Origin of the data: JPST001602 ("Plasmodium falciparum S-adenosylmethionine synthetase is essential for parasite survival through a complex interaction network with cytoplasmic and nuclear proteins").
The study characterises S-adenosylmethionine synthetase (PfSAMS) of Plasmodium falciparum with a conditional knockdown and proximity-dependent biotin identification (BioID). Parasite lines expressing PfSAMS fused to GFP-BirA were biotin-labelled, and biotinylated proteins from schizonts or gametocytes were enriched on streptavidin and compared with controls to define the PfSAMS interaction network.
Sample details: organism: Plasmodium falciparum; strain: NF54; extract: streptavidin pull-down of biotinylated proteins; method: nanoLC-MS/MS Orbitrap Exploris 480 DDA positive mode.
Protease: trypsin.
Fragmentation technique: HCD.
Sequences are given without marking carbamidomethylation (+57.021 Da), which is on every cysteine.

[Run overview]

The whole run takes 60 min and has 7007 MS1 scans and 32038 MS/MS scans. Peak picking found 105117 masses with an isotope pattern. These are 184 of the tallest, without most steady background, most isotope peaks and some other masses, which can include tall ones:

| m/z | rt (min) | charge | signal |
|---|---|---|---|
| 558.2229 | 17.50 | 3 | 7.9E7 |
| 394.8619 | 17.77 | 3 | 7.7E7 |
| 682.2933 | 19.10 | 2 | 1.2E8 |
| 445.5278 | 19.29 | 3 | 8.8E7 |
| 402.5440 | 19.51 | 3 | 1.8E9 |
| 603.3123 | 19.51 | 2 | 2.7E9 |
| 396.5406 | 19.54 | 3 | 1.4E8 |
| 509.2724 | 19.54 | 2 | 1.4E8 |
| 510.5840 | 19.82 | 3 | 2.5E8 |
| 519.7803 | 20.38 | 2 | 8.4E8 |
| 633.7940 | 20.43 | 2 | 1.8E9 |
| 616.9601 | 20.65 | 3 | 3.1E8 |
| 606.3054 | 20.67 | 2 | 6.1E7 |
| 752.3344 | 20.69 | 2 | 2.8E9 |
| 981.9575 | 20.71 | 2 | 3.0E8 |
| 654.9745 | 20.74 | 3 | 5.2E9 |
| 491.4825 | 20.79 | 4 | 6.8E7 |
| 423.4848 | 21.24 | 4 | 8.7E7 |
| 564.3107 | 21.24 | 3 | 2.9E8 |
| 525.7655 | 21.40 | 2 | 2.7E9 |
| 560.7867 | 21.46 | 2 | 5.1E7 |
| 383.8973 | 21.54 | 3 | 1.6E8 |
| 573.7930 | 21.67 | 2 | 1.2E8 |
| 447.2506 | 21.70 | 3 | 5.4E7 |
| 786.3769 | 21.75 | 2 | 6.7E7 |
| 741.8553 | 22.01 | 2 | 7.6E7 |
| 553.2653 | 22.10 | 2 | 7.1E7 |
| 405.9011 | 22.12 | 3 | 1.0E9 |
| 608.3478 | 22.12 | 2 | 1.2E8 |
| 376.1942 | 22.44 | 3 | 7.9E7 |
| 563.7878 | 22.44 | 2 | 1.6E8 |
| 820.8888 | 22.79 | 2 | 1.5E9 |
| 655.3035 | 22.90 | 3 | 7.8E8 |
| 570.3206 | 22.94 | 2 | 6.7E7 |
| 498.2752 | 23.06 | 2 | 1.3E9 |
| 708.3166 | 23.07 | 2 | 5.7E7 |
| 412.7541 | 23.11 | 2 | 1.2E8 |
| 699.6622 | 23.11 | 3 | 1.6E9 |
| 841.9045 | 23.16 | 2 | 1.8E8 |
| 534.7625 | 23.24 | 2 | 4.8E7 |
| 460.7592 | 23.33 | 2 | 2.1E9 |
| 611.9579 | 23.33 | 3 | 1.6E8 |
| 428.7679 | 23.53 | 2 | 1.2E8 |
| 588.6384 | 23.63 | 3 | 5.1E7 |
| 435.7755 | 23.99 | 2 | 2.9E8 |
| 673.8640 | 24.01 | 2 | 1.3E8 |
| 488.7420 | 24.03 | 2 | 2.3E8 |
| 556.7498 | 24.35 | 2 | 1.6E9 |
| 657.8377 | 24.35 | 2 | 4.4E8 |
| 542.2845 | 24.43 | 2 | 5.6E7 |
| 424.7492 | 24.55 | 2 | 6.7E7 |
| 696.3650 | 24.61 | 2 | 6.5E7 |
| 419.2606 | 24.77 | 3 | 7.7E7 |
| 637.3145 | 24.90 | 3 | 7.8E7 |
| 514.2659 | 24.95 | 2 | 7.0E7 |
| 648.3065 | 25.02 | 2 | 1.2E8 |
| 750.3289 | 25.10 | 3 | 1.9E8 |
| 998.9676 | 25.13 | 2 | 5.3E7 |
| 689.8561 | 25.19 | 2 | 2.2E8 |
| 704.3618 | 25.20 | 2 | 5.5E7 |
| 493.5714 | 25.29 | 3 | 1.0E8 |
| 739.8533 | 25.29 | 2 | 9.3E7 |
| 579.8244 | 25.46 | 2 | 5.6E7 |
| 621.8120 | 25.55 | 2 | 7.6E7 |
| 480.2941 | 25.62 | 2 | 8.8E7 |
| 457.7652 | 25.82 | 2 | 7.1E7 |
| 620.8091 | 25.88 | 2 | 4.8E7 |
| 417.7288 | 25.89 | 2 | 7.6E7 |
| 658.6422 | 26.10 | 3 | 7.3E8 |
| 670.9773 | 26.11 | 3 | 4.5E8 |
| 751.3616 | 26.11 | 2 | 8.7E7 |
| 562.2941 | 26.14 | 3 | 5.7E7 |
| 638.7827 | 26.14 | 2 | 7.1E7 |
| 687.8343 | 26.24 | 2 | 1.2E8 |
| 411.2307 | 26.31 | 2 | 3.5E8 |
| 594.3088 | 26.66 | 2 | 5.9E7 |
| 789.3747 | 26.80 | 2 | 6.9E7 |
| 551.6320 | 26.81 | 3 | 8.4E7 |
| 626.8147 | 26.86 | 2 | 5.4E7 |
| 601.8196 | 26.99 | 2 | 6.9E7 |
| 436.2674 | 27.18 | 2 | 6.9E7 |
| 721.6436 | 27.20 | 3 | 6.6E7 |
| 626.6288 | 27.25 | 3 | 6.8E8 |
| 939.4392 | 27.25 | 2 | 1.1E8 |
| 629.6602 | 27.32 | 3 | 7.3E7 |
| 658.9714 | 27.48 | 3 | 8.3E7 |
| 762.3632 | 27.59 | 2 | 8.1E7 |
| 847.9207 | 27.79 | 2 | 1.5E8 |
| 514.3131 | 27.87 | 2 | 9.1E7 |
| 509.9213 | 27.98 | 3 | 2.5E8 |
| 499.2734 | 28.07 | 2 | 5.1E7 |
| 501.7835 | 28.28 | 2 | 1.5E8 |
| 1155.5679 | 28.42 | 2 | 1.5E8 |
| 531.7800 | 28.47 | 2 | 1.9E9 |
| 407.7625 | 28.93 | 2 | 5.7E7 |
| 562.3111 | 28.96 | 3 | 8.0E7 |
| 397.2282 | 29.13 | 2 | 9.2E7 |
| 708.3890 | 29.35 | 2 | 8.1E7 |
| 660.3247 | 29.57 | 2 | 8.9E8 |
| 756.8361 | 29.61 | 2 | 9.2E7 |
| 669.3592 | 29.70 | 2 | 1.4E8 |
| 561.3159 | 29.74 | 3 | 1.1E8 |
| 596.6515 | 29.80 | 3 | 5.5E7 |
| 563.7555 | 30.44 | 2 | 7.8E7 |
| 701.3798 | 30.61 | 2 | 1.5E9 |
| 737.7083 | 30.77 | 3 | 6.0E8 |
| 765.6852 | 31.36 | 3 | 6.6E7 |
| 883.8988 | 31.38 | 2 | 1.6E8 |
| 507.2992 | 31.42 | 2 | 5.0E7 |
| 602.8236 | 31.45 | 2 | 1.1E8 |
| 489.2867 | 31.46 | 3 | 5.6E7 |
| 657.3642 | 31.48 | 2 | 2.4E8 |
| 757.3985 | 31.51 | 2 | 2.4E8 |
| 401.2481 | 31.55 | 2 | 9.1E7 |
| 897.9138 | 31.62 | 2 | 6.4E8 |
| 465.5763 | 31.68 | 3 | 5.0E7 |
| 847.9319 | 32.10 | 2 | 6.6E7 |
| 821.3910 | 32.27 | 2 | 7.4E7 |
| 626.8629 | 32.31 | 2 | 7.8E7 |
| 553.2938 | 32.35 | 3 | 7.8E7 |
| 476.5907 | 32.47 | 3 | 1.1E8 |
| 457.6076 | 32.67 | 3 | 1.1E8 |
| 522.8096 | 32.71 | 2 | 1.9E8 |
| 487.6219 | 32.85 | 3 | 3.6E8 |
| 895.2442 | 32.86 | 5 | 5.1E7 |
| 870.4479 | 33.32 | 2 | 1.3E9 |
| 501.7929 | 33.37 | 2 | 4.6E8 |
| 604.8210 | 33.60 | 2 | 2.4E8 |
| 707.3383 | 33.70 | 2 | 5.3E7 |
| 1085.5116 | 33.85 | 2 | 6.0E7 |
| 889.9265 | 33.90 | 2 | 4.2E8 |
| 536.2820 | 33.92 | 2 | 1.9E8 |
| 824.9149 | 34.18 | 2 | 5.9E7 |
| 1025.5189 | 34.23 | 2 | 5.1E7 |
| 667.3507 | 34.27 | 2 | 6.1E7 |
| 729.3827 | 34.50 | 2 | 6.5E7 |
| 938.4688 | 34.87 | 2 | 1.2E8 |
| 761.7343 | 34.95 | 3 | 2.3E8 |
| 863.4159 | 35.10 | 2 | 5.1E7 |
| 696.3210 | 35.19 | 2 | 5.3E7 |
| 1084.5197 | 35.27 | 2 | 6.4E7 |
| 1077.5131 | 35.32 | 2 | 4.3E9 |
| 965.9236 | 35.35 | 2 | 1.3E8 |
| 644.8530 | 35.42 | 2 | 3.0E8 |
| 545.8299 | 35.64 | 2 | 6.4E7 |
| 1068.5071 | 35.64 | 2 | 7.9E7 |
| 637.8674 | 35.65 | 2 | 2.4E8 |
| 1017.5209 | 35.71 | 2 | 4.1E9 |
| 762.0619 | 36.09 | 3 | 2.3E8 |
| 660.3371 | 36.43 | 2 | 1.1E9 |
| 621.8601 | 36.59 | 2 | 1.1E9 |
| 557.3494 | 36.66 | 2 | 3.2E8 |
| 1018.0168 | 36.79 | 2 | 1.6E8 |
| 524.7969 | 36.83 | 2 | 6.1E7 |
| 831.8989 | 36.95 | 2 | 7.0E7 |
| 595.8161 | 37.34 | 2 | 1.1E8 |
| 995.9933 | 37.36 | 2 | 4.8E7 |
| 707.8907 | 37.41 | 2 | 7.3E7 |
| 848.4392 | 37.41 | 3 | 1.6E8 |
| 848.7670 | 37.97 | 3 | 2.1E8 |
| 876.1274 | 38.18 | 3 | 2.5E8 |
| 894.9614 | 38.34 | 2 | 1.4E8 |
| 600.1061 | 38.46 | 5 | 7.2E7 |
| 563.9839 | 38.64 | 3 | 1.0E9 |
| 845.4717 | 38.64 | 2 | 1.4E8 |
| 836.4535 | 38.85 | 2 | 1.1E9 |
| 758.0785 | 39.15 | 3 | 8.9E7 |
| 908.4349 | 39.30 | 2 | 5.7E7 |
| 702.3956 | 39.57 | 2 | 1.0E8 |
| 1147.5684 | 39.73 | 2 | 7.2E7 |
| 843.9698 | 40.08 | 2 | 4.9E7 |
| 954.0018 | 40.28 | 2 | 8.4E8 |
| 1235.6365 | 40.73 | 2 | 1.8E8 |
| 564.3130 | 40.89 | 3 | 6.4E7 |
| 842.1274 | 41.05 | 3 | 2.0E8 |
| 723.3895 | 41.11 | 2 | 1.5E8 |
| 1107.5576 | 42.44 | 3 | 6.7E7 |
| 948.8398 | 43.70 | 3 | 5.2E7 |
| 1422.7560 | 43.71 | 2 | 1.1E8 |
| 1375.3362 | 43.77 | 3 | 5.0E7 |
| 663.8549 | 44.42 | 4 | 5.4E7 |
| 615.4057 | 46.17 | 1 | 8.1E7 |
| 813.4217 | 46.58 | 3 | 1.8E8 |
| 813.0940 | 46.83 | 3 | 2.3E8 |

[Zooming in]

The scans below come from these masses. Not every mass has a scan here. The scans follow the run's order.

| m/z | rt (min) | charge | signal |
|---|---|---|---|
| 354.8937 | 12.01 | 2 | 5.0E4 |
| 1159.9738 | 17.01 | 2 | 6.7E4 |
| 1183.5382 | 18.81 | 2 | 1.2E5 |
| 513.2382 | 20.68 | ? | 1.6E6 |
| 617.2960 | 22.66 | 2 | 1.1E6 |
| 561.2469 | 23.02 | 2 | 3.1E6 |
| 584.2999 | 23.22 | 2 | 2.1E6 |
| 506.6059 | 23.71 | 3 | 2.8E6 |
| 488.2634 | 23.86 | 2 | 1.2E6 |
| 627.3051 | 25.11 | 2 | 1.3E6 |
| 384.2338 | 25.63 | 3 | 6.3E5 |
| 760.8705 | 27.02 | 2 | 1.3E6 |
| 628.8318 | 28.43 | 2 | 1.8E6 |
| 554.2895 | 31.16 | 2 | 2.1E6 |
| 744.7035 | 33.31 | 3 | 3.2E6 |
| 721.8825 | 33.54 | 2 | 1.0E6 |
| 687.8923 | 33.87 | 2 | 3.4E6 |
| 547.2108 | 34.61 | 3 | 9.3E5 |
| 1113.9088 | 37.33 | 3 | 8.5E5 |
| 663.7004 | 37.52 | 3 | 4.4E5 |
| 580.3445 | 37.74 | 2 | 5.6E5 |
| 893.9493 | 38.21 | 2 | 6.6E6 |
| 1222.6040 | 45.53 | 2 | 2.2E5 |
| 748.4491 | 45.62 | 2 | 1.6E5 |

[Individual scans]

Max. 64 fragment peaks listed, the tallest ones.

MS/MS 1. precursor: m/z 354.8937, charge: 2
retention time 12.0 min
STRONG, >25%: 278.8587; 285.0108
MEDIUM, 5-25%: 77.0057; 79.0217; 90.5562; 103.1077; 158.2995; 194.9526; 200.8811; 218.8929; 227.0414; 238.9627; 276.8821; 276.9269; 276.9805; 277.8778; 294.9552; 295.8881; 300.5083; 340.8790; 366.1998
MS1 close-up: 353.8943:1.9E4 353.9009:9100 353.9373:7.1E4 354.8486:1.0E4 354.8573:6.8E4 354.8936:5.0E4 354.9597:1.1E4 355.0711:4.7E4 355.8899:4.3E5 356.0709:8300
Labelled peaks: none
Assignment: no peptide assigned

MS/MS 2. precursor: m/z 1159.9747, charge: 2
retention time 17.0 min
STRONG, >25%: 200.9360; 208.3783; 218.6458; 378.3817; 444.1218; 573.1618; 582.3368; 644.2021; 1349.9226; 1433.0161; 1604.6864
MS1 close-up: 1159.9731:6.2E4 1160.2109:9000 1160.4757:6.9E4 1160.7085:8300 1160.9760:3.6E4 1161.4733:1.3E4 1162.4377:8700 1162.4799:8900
Labelled peaks: b4 at 444.1218, b5 at 573.1618, b6 at 644.2021, y13 at 1604.6864
Assignment: CQ[Ammonia-loss]DGEAANVEENEENEKNEK [unlikely, 35%]; alternatively anything else [likely, 65%]

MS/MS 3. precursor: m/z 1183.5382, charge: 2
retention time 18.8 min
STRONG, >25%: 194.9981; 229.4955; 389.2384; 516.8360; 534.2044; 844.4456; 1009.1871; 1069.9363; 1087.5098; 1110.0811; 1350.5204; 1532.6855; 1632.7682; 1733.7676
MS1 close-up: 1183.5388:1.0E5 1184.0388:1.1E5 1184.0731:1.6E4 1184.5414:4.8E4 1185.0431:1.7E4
Labelled peaks: y3 at 389.2384, b5 at 534.2044, y7 at 844.4456, y14 at 1632.7682, y15 at 1733.7676
Assignment: TSTEDVTTSNENNENNQVLEK [probable, 90%]

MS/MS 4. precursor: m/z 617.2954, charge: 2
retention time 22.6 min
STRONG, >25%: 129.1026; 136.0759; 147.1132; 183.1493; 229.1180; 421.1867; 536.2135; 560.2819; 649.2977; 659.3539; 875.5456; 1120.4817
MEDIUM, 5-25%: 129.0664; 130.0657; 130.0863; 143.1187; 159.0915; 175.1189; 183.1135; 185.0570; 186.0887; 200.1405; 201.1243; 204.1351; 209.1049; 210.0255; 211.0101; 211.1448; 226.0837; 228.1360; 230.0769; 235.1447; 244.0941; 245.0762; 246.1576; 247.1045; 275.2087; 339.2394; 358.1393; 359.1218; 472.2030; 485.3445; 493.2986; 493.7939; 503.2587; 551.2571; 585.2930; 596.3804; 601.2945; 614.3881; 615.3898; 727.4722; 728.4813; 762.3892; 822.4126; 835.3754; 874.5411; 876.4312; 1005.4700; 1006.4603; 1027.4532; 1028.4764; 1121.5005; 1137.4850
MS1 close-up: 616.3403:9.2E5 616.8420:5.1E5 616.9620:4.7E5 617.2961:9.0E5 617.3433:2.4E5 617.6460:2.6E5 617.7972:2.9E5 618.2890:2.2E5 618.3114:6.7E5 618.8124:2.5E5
Labelled peaks: y1-H2O at 129.1026, y1-NH3 at 130.0863, y1 at 147.1132, a2 at 201.1243, y2 at 204.1351, b2 at 229.1180, int(DEN) at 359.1218, y4 at 421.1867, b4 at 472.2030, y5 at 536.2135, b5 at 585.2930, y6 at 649.2977, y7 at 762.3892, y8 at 876.4312, y9 at 1005.4700, y10 at 1120.4817
Assignment: IDENIIDGCGK [confident, 99%]
Likely interfering peptide: DNQFIEPIKK, 2+, precursor 616.34. Ions: b2 at 230.0769, y2 at 275.2087, b3 at 358.1393, y4 at 485.3445, y5 at 614.3881, y6 at 727.4722, y7 at 874.5411

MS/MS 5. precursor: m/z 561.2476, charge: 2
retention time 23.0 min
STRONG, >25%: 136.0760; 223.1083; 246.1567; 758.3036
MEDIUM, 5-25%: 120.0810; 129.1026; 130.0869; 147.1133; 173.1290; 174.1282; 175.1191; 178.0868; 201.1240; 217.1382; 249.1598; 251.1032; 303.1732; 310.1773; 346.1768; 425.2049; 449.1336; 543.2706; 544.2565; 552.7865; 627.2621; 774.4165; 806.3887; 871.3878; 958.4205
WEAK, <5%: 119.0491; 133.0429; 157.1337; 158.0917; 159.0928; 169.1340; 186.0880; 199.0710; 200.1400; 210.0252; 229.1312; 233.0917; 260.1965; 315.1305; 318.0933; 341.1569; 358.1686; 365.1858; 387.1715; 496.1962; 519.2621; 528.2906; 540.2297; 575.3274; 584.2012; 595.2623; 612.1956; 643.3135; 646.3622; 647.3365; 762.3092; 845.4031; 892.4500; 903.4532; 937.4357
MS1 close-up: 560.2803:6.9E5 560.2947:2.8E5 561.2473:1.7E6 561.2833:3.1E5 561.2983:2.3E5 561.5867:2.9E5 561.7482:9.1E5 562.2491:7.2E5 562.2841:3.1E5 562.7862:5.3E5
Labelled peaks: y1-H2O at 129.1026, y1-NH3 at 130.0869, immonium Y at 136.0760, y1 at 147.1133, int(SI-CO) at 173.1290, int(SI) at 201.1240, a2 at 223.1083, b2-H2O at 233.0917, b2 at 251.1032, y2 at 310.1773, int(SDD) at 318.0933, b3-H2O at 346.1768, y3 at 425.2049, int(MSDD) at 449.1336, y4 at 540.2297, y5 at 627.2621, y6 at 758.3036, y7 at 871.3878, y8 at 958.4205
Assignment: YSIMSDDYK [confident, 99%]

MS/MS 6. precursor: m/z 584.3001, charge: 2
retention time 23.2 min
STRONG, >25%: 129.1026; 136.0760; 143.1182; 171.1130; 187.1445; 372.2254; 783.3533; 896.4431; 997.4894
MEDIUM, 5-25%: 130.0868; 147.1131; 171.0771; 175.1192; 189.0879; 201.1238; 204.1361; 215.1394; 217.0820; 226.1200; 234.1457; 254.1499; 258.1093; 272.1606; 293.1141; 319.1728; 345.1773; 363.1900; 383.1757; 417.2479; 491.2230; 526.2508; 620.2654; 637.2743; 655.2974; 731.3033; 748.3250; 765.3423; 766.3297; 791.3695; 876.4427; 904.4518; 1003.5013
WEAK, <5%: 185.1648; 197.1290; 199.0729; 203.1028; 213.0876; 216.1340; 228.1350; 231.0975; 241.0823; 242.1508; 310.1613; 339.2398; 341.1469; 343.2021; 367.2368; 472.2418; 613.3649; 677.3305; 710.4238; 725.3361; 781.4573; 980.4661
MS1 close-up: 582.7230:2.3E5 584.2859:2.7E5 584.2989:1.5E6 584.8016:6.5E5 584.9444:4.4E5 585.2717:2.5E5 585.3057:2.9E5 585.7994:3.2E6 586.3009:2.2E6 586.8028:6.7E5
Labelled peaks: y1-H2O at 129.1026, y1-NH3 at 130.0868, immonium Y at 136.0760, a2 at 143.1182, y1 at 147.1131, b2 at 171.1130, int(IT-CO) at 187.1445, int(ES-CO) at 189.0879, int(IT-H2O) at 197.1290, int(ES-H2O) at 199.0729, int(IT) at 215.1394, y2-H2O at 216.1340, int(ES) at 217.0820, y2 at 234.1457, int(LQ) at 242.1508, b3-H2O at 254.1499, int(QE) at 258.1093, b3 at 272.1606, int(EY) at 293.1141, y3-H2O at 345.1773, y3 at 363.1900, b4-H2O at 367.2368, y6-H2O 2+ at 383.1757, int(TLQE) at 472.2418, y4 at 526.2508, y5-H2O at 637.2743, y5 at 655.2974, y6-H2O at 765.3423, y6-NH3 at 766.3297, y6 at 783.3533, y7 at 896.4431, y8-NH3 at 980.4661, y8 at 997.4894
Assignment: GITLQEYESK [confident, 99%]

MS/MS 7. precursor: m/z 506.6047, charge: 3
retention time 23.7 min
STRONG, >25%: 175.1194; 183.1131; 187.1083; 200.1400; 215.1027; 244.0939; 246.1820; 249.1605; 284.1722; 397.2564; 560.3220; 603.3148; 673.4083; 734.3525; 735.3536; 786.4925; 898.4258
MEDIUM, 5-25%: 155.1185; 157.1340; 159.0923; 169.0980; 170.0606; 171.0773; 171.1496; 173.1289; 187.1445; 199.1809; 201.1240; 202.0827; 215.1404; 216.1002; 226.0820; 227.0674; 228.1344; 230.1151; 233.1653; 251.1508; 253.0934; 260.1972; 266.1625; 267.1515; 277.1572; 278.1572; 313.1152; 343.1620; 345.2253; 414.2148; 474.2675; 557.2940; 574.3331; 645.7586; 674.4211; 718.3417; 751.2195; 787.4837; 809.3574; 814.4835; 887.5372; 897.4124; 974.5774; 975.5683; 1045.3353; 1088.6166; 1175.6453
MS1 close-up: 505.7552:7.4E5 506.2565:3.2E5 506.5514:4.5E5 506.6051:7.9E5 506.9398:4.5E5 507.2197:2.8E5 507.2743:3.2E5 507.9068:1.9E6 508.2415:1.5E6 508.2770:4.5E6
Labelled peaks: a2 at 187.1083, b2 at 215.1027, y2-H2O at 266.1625, y2 at 284.1722, b3 at 343.1620, y3 at 397.2564, int(YIH) at 414.2148, y4 at 560.3220, y5 at 673.4083, y6 at 786.4925, y7 at 887.5372, y8 at 974.5774, y9 at 1088.6166, y10 at 1175.6453
Assignment: VDQSNSTILYIHK [confident, 99%]

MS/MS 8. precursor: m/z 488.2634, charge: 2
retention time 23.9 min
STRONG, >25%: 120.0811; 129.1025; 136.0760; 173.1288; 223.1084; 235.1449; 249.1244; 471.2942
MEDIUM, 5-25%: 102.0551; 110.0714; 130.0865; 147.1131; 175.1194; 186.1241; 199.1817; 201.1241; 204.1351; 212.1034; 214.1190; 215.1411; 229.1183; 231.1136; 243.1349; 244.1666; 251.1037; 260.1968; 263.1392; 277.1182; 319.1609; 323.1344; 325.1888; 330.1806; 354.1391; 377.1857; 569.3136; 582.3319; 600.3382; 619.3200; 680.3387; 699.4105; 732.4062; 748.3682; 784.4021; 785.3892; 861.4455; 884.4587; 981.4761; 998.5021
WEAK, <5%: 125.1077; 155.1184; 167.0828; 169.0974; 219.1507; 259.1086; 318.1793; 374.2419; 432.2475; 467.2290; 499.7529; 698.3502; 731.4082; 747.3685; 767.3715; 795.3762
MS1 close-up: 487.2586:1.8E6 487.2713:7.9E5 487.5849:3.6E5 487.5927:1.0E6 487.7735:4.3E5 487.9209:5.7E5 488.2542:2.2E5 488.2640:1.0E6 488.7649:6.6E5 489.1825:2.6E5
Labelled peaks: a1 at 102.0551, immonium F at 120.0811, y1-H2O at 129.1025, y1-NH3 at 130.0865, y1 at 147.1131, a2 at 249.1244, b2-H2O at 259.1086, y2 at 260.1968, b2 at 277.1182, int(PNI) at 325.1888, y3 at 374.2419, y4 at 471.2942, y5-H2O at 582.3319, y5 at 600.3382, y6 at 699.4105
Assignment: EFVEPNIK [confident, 99%]

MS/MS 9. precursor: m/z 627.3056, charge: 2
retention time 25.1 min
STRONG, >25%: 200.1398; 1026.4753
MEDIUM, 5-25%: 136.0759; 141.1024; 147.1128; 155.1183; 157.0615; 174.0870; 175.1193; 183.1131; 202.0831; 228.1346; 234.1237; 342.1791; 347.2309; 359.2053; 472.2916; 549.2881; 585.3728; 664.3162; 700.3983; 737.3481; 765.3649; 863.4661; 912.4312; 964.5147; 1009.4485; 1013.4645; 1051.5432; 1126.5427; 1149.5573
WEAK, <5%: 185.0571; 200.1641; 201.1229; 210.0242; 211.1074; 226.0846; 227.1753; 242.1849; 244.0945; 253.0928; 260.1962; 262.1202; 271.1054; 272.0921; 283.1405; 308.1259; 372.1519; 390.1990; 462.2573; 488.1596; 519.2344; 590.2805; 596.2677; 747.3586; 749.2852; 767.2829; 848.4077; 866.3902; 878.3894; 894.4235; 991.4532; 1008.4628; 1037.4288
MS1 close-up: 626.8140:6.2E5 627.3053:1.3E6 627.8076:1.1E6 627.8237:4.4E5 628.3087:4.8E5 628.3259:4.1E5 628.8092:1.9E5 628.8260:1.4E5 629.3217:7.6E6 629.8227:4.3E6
Labelled peaks: y1 at 147.1128, int(SL-H2O) at 183.1131, a2 at 200.1398, int(SL) at 201.1229, b2-NH3 at 211.1074, b2 at 228.1346, int(NF-CO) at 234.1237, y2-H2O at 242.1849, y2 at 260.1962, int(NF) at 262.1202, b3 at 342.1791, y3 at 347.2309, y4 at 462.2573, y5 at 549.2881, y6 at 664.3162, y7-H2O at 747.3586, y7 at 765.3649, y8-H2O at 894.4235, y8 at 912.4312, y9-H2O at 1008.4628, y9-NH3 at 1009.4485, y9 at 1026.4753
Assignment: NINFTDSDSLK [confident, 99%]
Likely interfering peptide: NSSTYDIIPSR, 2+, precursor 626.81. Ions: y1 at 175.1193, b2 at 202.0831, y3 at 359.2053, y4 at 472.2916, y5 at 585.3728, y6 at 700.3983, y7 at 863.4661, y8 at 964.5147, y9 at 1051.5432

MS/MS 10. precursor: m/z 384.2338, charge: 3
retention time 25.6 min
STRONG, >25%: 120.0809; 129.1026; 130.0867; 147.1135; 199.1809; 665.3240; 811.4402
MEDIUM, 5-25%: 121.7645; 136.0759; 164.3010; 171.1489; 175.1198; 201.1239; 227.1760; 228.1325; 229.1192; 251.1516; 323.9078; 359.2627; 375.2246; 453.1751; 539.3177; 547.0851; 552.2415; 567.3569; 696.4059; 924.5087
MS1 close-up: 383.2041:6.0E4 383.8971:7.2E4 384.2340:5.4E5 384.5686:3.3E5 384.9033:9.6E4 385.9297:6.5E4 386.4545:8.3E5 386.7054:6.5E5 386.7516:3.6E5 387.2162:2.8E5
Labelled peaks: y1-H2O at 129.1026, y1-NH3 at 130.0867, y1 at 147.1135, a2 at 199.1809, int(ID-CO) at 201.1239, b2 at 227.1760, int(ID) at 229.1192, y3 at 359.2627, int(DEAH) at 453.1751, y5 at 567.3569, y6 at 696.4059, y7 at 811.4402, y8 at 924.5087
Assignment: IIIDEAHVIK [confident, 99%]

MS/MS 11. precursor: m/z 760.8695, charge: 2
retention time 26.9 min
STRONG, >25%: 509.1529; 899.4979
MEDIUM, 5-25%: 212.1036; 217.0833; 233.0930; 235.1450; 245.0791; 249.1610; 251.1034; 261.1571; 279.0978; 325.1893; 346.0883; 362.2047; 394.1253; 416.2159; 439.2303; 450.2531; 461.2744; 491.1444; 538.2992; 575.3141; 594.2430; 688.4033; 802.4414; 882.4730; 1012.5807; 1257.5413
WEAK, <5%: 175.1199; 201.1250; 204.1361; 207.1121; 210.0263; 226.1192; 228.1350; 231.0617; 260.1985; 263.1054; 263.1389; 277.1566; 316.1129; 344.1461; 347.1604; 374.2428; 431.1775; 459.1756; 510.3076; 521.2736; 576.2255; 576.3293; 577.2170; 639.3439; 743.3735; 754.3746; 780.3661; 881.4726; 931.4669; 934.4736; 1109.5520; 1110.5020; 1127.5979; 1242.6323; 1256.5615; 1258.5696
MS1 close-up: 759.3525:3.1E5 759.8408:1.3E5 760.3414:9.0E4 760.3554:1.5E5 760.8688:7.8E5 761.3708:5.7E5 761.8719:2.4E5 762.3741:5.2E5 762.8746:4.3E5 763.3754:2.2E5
Labelled peaks: int(VT) at 201.1250, int(PN) at 212.1036, int(NI) at 228.1350, int(DD) at 231.0617, a2 at 251.1034, y2 at 261.1571, b2 at 279.0978, int(IPN) at 325.1893, int(DDI) at 344.1461, int(DDD) at 346.0883, y3 at 362.2047, b3 at 394.1253, int(PNIN) at 439.2303, y8 2+ at 450.2531, int(DDDI) at 459.1756, y4 at 461.2744, b4-H2O at 491.1444, b4 at 509.1529, int(PNINV) at 538.2992, y5 at 575.3141, int(PNINVT) at 639.3439, y6 at 688.4033, y7 at 802.4414, y8-H2O at 881.4726, y8-NH3 at 882.4730, y8 at 899.4979, y9 at 1012.5807, y10 at 1127.5979, y11 at 1242.6323
Assignment: YDDDIPNINVTNK [confident, 99%]

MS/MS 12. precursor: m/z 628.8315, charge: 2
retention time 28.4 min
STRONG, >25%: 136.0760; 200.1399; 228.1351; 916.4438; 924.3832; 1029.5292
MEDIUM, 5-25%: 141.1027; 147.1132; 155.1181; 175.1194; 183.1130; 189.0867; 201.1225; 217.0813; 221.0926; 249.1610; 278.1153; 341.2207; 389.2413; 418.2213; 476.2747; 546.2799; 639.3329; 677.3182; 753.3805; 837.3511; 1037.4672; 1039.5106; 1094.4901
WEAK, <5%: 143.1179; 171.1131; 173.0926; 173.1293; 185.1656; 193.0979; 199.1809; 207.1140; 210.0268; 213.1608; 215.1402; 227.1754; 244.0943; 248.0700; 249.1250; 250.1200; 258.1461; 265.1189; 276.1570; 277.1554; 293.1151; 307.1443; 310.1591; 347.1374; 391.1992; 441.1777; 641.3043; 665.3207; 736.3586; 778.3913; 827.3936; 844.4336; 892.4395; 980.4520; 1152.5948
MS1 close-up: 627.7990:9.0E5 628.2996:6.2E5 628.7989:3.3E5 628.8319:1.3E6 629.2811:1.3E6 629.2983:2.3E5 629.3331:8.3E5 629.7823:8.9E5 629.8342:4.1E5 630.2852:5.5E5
Labelled peaks: immonium Y at 136.0760, y1 at 147.1132, int(SL-CO) at 173.1293, int(SL-H2O) at 183.1130, int(IL-CO) at 199.1809, a2 at 200.1399, int(SL) at 201.1225, int(IL) at 227.1754, b2 at 228.1351, int(LY-CO) at 249.1610, int(YN-CO) at 250.1200, y2-H2O at 258.1461, y2 at 276.1570, int(LY) at 277.1554, int(YN) at 278.1153, b3 at 341.2207, y3 at 389.2413, int(LYN) at 391.1992, int(YNY) at 441.1777, y4 at 476.2747, y5 at 639.3329, y6-NH3 at 736.3586, y6 at 753.3805, y7 at 916.4438, y8 at 1029.5292
Assignment: NILYNYSLEK [confident, 99%]

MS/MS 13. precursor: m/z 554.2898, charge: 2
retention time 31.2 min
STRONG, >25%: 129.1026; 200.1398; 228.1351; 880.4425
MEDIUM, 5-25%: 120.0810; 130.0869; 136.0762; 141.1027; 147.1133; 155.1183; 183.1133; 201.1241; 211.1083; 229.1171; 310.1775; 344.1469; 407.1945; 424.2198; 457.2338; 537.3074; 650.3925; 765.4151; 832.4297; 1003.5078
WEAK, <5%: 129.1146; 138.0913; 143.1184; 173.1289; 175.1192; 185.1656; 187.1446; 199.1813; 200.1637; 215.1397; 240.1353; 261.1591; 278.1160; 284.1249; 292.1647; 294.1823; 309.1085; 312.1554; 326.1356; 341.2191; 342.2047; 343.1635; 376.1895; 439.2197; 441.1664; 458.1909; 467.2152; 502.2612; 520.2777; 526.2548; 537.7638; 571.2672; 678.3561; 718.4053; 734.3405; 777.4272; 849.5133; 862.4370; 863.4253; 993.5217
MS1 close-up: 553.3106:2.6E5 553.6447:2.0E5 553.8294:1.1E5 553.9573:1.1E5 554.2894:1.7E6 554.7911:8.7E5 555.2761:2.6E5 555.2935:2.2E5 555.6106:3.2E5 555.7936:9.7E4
Labelled peaks: y1-H2O at 129.1026, y1-NH3 at 130.0869, immonium Y at 136.0762, y1 at 147.1133, a2 at 200.1398, int(LD-CO) at 201.1241, b2-NH3 at 211.1083, b2 at 228.1351, int(LD) at 229.1171, int(NY) at 278.1160, y2-H2O at 292.1647, y2 at 310.1775, b3-NH3 at 326.1356, int(ILN) at 341.2191, int(DIL) at 342.2047, b3 at 343.1635, int(LDD) at 344.1469, y3-NH3 at 407.1945, y3 at 424.2198, b4-NH3 at 441.1664, int(LDDI) at 457.2338, b4 at 458.1909, y4-NH3 at 520.2777, y4 at 537.3074, b5 at 571.2672, y5 at 650.3925, y6 at 765.4151, y7-H2O at 862.4370, y7-NH3 at 863.4253, y7 at 880.4425, y8 at 993.5217
Assignment: NLDDILNYK [confident, 99%]

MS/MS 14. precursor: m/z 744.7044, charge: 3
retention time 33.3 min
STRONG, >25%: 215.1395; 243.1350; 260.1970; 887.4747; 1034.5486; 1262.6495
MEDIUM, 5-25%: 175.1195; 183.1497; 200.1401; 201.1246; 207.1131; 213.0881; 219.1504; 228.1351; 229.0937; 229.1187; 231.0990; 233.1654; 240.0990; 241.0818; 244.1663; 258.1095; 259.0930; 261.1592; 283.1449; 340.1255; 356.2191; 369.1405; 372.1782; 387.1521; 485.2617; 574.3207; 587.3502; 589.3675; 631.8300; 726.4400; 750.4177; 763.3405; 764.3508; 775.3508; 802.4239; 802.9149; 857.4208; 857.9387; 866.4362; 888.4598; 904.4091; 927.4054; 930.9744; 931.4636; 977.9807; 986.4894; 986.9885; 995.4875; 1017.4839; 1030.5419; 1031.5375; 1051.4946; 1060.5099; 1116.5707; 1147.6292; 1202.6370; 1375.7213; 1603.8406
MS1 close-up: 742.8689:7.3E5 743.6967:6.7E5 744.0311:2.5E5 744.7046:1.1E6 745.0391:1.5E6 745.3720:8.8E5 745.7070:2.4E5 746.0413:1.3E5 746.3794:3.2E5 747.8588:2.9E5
Labelled peaks: int(NL-CO) at 200.1401, int(LD-CO) at 201.1246, a2 at 215.1395, int(NL) at 228.1351, int(NN) at 229.0937, int(LD) at 229.1187, int(EE-CO) at 231.0990, int(IF-CO) at 233.1654, int(EQ-H2O) at 240.0990, int(EE-H2O) at 241.0818, b2 at 243.1350, int(EQ) at 258.1095, int(EE) at 259.0930, y2 at 260.1970, int(IF) at 261.1592, int(EEQ-H2O) at 369.1405, b3 at 372.1782, int(EEQ) at 387.1521, y9 2+ at 574.3207, y5 at 587.3502, y10 2+ at 631.8300, y6 at 750.4177, y13 2+ at 802.4239, y14-NH3 2+ at 857.9387, y14 2+ at 866.4362, y7 at 887.4747, y15 2+ at 930.9744, y16-H2O 2+ at 986.4894, y16-NH3 2+ at 986.9885, y16 2+ at 995.4875, y8 at 1034.5486, y17-NH3 2+ at 1051.4946, y9 at 1147.6292, y10 at 1262.6495, y11 at 1375.7213, y13 at 1603.8406
Assignment: IEEEQNNLDIFHYNNVLK [confident, 99%]

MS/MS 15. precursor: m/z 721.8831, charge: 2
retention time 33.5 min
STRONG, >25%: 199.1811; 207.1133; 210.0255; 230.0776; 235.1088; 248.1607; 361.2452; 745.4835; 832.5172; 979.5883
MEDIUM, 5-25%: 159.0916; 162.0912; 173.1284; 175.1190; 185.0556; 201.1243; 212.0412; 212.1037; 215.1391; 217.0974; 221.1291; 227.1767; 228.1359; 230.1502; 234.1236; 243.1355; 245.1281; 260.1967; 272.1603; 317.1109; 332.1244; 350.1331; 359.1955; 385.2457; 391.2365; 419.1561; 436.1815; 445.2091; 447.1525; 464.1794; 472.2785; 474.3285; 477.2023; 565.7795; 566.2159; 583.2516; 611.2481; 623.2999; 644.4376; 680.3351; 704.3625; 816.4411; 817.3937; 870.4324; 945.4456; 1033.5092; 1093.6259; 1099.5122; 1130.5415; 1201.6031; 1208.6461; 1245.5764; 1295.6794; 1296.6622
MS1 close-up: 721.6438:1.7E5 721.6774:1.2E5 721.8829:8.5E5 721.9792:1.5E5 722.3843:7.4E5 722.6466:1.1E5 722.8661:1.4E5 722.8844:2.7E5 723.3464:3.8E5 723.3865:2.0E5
Labelled peaks: int(LI-CO) at 199.1811, a2 at 207.1133, int(IT) at 215.1391, b2-H2O at 217.0974, int(LI) at 227.1767, int(DN) at 230.0776, y2-H2O at 230.1502, b2 at 235.1088, y2 at 248.1607, int(TGL) at 272.1603, int(SDN) at 317.1109, b3-H2O at 332.1244, b3 at 350.1331, int(STGL) at 359.1955, y3 at 361.2452, int(TGLI) at 385.2457, a4 at 436.1815, b4-NH3 at 447.1525, b4 at 464.1794, y4 at 474.3285, a5 at 583.2516, b5 at 611.2481, y6 at 644.4376, y7 at 745.4835, y8 at 832.5172, y9 at 979.5883, y10 at 1093.6259, y11 at 1208.6461, y12 at 1295.6794, b12 at 1296.6622
Assignment: FSDNFSTGLIITK [confident, 99%]

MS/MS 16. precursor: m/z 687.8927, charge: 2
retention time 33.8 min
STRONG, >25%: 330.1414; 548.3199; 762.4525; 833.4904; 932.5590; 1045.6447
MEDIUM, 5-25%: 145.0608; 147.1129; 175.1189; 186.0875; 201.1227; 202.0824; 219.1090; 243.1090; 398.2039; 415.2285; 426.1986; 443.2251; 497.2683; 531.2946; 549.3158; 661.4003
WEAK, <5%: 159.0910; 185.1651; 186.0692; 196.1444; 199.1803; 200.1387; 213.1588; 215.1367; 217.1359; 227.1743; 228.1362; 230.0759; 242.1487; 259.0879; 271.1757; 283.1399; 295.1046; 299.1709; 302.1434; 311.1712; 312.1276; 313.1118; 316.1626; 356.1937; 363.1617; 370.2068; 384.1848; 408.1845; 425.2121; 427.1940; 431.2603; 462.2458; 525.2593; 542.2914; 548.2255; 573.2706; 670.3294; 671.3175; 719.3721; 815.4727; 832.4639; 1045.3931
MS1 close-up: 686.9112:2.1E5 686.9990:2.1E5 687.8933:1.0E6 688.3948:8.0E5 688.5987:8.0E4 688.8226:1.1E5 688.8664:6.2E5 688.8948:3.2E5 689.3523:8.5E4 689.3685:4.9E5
Labelled peaks: b2 at 145.0608, y1 at 175.1189, int(LV-CO) at 185.1651, int(GQ) at 186.0875, b3 at 202.0824, int(LV) at 213.1588, int(QL) at 242.1487, int(GGQ) at 243.1090, y2-NH3 at 271.1757, int(GQL) at 299.1709, b4-H2O at 312.1276, b4-NH3 at 313.1118, b4 at 330.1414, int(GGQL) at 356.1937, a5 at 415.2285, b5-H2O at 425.2121, b5-NH3 at 426.1986, b5 at 443.2251, y4-NH3 at 531.2946, b6 at 542.2914, y4 at 548.3199, y5 at 661.4003, y6 at 762.4525, y7-H2O at 815.4727, y7 at 833.4904, y8 at 932.5590, y9 at 1045.6447
Assignment: SGGQLVATLPYIR [confident, 99%]

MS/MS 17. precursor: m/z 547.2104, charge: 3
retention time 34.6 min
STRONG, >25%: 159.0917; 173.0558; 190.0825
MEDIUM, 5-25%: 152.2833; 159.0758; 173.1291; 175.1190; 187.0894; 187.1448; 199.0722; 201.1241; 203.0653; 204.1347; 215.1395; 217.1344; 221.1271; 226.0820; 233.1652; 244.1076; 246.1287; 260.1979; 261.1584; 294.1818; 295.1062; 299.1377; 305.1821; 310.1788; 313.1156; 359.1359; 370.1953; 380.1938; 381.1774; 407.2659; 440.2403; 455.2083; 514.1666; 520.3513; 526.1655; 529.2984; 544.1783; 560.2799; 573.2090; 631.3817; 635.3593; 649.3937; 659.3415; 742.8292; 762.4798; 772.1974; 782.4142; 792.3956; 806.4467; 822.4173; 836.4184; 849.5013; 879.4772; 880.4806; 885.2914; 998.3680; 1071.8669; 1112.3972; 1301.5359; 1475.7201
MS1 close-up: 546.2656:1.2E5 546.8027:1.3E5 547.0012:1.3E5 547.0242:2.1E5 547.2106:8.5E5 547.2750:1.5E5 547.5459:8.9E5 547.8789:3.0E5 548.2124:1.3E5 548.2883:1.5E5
Labelled peaks: none
Assignment: unidentified

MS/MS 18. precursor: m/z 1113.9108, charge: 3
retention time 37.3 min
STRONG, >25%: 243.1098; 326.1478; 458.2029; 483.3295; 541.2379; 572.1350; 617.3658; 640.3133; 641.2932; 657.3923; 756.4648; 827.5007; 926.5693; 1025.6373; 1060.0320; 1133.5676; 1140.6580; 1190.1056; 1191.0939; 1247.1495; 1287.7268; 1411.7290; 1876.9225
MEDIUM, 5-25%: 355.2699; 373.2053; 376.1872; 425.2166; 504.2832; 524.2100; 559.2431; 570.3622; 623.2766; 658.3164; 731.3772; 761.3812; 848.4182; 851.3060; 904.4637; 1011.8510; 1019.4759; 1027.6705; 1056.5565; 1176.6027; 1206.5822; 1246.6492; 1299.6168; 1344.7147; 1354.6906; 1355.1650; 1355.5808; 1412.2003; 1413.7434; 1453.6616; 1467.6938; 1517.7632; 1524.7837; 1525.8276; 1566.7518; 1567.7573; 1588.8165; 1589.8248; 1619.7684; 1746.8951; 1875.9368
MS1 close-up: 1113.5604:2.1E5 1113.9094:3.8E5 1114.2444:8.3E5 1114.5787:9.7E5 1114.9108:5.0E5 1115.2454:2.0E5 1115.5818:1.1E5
Labelled peaks: int(QN) at 243.1098, b3 at 355.2699, y4-H2O at 373.2053, int(DFL) at 376.1872, int(SQNQ) at 458.2029, b5 at 483.3295, int(KDFL) at 504.2832, b6 at 570.3622, b7 at 657.3923, b8 at 756.4648, y7 at 761.3812, b9 at 827.5007, y8 at 848.4182, b10 at 926.5693, b11 at 1025.6373, b21 2+ at 1060.0320, b22 2+ at 1133.5676, b12 at 1140.6580, b23 2+ at 1190.1056, b24 2+ at 1246.6492, b24 2+ iso1 at 1247.1495, b13 at 1287.7268, b16 at 1588.8165, b16 iso1 at 1589.8248, b18 at 1746.8951, b19 at 1875.9368
Assignment: KIIGASSVAVVDFGEDSAEKDFLLSQNQTVTA [confident, 99%]

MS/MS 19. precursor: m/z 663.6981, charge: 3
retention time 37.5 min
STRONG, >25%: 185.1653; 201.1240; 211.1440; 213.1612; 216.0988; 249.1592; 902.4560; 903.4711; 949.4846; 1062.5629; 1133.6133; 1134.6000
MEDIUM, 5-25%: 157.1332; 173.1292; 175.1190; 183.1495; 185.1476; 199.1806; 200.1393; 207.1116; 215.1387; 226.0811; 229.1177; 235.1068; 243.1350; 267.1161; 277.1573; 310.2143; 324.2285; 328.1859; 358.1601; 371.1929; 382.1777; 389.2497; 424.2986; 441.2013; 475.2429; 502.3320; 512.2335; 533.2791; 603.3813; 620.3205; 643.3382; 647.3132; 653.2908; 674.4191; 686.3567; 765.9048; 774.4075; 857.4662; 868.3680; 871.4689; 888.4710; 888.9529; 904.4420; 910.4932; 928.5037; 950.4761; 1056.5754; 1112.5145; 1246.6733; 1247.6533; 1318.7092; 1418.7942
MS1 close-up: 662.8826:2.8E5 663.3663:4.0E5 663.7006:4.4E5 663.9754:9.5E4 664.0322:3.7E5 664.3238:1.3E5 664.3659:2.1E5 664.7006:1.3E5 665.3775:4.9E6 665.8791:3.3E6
Labelled peaks: a2 at 185.1653, b2 at 213.1612, b3 at 328.1859, int(DIE) at 358.1601, y3 at 389.2497, y8 2+ at 475.2429, y4 at 502.3320, y5 at 603.3813, y6 at 674.4191, y14-NH3 2+ at 765.9048, y14 2+ at 774.4075, y16 2+ at 888.4710, y8 at 949.4846, y9 at 1062.5629, y10 at 1133.6133, y11 at 1246.6733, y13 at 1418.7942
Assignment: VLDIETALALCDATLNKK via the M+1 peak [confident, 99%]

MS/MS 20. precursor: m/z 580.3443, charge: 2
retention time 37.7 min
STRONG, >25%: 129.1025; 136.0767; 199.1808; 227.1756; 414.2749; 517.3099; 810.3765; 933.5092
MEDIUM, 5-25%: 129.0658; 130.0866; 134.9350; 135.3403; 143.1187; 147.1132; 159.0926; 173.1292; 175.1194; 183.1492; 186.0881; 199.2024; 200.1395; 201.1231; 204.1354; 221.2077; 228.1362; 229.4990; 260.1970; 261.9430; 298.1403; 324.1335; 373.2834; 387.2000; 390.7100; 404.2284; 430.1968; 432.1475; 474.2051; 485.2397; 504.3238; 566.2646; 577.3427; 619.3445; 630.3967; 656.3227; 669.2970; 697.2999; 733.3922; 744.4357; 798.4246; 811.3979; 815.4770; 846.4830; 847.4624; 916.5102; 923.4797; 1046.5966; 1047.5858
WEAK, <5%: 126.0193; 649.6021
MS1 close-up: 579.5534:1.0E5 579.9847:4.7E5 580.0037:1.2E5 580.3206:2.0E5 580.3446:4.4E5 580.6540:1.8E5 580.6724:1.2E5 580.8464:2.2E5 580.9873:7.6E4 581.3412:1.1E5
Labelled peaks: y1-H2O at 129.1025, y1-NH3 at 130.0866, y1 at 147.1132, a2 at 199.1808, b2 at 227.1756, y2 at 260.1970, y3 at 373.2834, int(SIND) at 430.1968, int(INDM) at 474.2051, y4 at 504.3238, y5 at 619.3445, y6 at 733.3922, y7 at 846.4830, y8 at 933.5092, y9 at 1046.5966
Assignment: ILSINDMLLK [confident, 99%]

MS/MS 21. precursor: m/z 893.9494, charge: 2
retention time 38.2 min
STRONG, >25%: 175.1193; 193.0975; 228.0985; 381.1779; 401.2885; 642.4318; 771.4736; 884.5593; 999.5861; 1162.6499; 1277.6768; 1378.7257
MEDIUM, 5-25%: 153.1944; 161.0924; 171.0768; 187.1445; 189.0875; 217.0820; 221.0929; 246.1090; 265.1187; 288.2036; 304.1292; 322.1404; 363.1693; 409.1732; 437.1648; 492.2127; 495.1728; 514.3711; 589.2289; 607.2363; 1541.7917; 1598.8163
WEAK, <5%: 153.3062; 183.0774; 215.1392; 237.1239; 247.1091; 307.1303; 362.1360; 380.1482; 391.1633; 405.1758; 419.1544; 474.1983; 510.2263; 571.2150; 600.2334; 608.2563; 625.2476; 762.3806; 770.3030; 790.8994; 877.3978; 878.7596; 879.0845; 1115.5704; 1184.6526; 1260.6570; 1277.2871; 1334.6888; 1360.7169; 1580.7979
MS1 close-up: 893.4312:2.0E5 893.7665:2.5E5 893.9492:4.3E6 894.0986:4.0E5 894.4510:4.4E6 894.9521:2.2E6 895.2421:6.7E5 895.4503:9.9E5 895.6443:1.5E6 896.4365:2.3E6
Labelled peaks: a2 at 161.0924, b2-H2O at 171.0768, y1 at 175.1193, b2 at 189.0875, int(GY-CO) at 193.0975, int(TD) at 217.0820, int(GY) at 221.0929, b3-H2O at 228.0985, int(YT-CO) at 237.1239, b3 at 246.1090, int(YT-H2O) at 247.1091, int(YT) at 265.1187, y2 at 288.2036, int(TGY-H2O) at 304.1292, int(TGY) at 322.1404, int(YTD-H2O) at 362.1360, int(YTD) at 380.1482, a4 at 381.1779, b4-H2O at 391.1633, y3 at 401.2885, b4 at 409.1732, int(GYTD) at 437.1648, b5-H2O at 492.2127, int(TDYD) at 495.1728, b5 at 510.2263, y4 at 514.3711, b6-H2O at 607.2363, b6 at 625.2476, y5 at 642.4318, b7-H2O at 770.3030, y6 at 771.4736, y13-H2O 2+ at 790.8994, y7 at 884.5593, y8 at 999.5861, y9 at 1162.6499, y10-NH3 at 1260.6570, y10 at 1277.6768, y11-H2O at 1360.7169, y11 at 1378.7257, y12 at 1541.7917, y13-H2O at 1580.7979, y13 at 1598.8163
Assignment: STGYTDYDLEQIILR [confident, 99%]

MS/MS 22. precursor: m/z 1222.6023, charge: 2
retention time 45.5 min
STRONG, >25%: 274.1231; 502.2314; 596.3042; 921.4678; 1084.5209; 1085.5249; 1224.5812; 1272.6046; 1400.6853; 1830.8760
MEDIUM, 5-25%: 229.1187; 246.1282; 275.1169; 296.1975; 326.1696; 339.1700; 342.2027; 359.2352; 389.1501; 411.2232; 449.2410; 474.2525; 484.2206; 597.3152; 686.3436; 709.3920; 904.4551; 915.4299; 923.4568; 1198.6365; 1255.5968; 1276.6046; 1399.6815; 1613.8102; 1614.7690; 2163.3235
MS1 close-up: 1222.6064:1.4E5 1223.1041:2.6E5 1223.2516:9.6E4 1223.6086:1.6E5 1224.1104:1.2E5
Labelled peaks: b2 at 229.1187, int(IC-CO) at 246.1282, int(IC) at 274.1231, int(PDI) at 326.1696, b3 at 342.2027, int(DIC) at 389.1501, y4 at 449.2410, b4-H2O at 484.2206, b4 at 502.2314, y5 at 596.3042, b5-H2O at 597.3152, y6 at 709.3920, y8-NH3 at 904.4551, y16 2+ at 915.4299, y8 at 921.4678, y9 at 1084.5209, y9 iso1 at 1085.5249, y12 at 1399.6815, y14 at 1613.8102, b16-H2O at 1830.8760
Assignment: IDICLSETISDLYPDIFNTSK [confident, 99%]

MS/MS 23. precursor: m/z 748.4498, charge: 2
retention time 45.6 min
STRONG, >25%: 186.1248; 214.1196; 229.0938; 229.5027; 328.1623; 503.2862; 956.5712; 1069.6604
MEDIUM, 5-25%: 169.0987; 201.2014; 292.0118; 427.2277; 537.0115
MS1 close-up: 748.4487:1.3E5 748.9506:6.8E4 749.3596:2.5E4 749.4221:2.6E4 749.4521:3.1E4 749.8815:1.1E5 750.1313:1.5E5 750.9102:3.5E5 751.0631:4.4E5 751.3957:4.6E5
Labelled peaks: a2 at 186.1248, b2 at 214.1196, int(NN) at 229.0938, b3 at 328.1623, b4 at 427.2277, y4 at 503.2862, y8 at 956.5712, y9 at 1069.6604
Assignment: VNNVINLLINEIK [probable, 90%]

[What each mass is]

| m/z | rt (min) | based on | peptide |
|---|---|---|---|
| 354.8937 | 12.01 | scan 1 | unassigned |
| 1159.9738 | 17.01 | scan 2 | CQ[Ammonia-loss]DGEAANVEENEENEKNEK (only a guess) |
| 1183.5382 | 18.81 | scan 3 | TSTEDVTTSNENNENNQVLEK |
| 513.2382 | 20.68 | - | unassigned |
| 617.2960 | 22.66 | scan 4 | IDENIIDGCGK |
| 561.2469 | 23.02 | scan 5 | YSIMSDDYK |
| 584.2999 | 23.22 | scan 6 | GITLQEYESK |
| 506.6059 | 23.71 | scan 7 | VDQSNSTILYIHK |
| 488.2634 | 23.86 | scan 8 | EFVEPNIK |
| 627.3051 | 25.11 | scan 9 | NINFTDSDSLK |
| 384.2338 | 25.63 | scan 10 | IIIDEAHVIK |
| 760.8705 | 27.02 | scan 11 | YDDDIPNINVTNK |
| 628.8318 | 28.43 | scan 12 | NILYNYSLEK |
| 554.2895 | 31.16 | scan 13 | NLDDILNYK |
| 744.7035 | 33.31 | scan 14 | IEEEQNNLDIFHYNNVLK |
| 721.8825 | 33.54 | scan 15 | FSDNFSTGLIITK |
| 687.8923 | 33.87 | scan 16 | SGGQLVATLPYIR |
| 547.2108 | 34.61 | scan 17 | unassigned |
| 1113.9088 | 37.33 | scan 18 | KIIGASSVAVVDFGEDSAEKDFLLSQNQTVTA |
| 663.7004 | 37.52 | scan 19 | VLDIETALALCDATLNKK via the M+1 peak |
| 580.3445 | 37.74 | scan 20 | ILSINDMLLK |
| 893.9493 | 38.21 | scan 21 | STGYTDYDLEQIILR |
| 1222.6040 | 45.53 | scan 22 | IDICLSETISDLYPDIFNTSK |
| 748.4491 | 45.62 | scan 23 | VNNVINLLINEIK |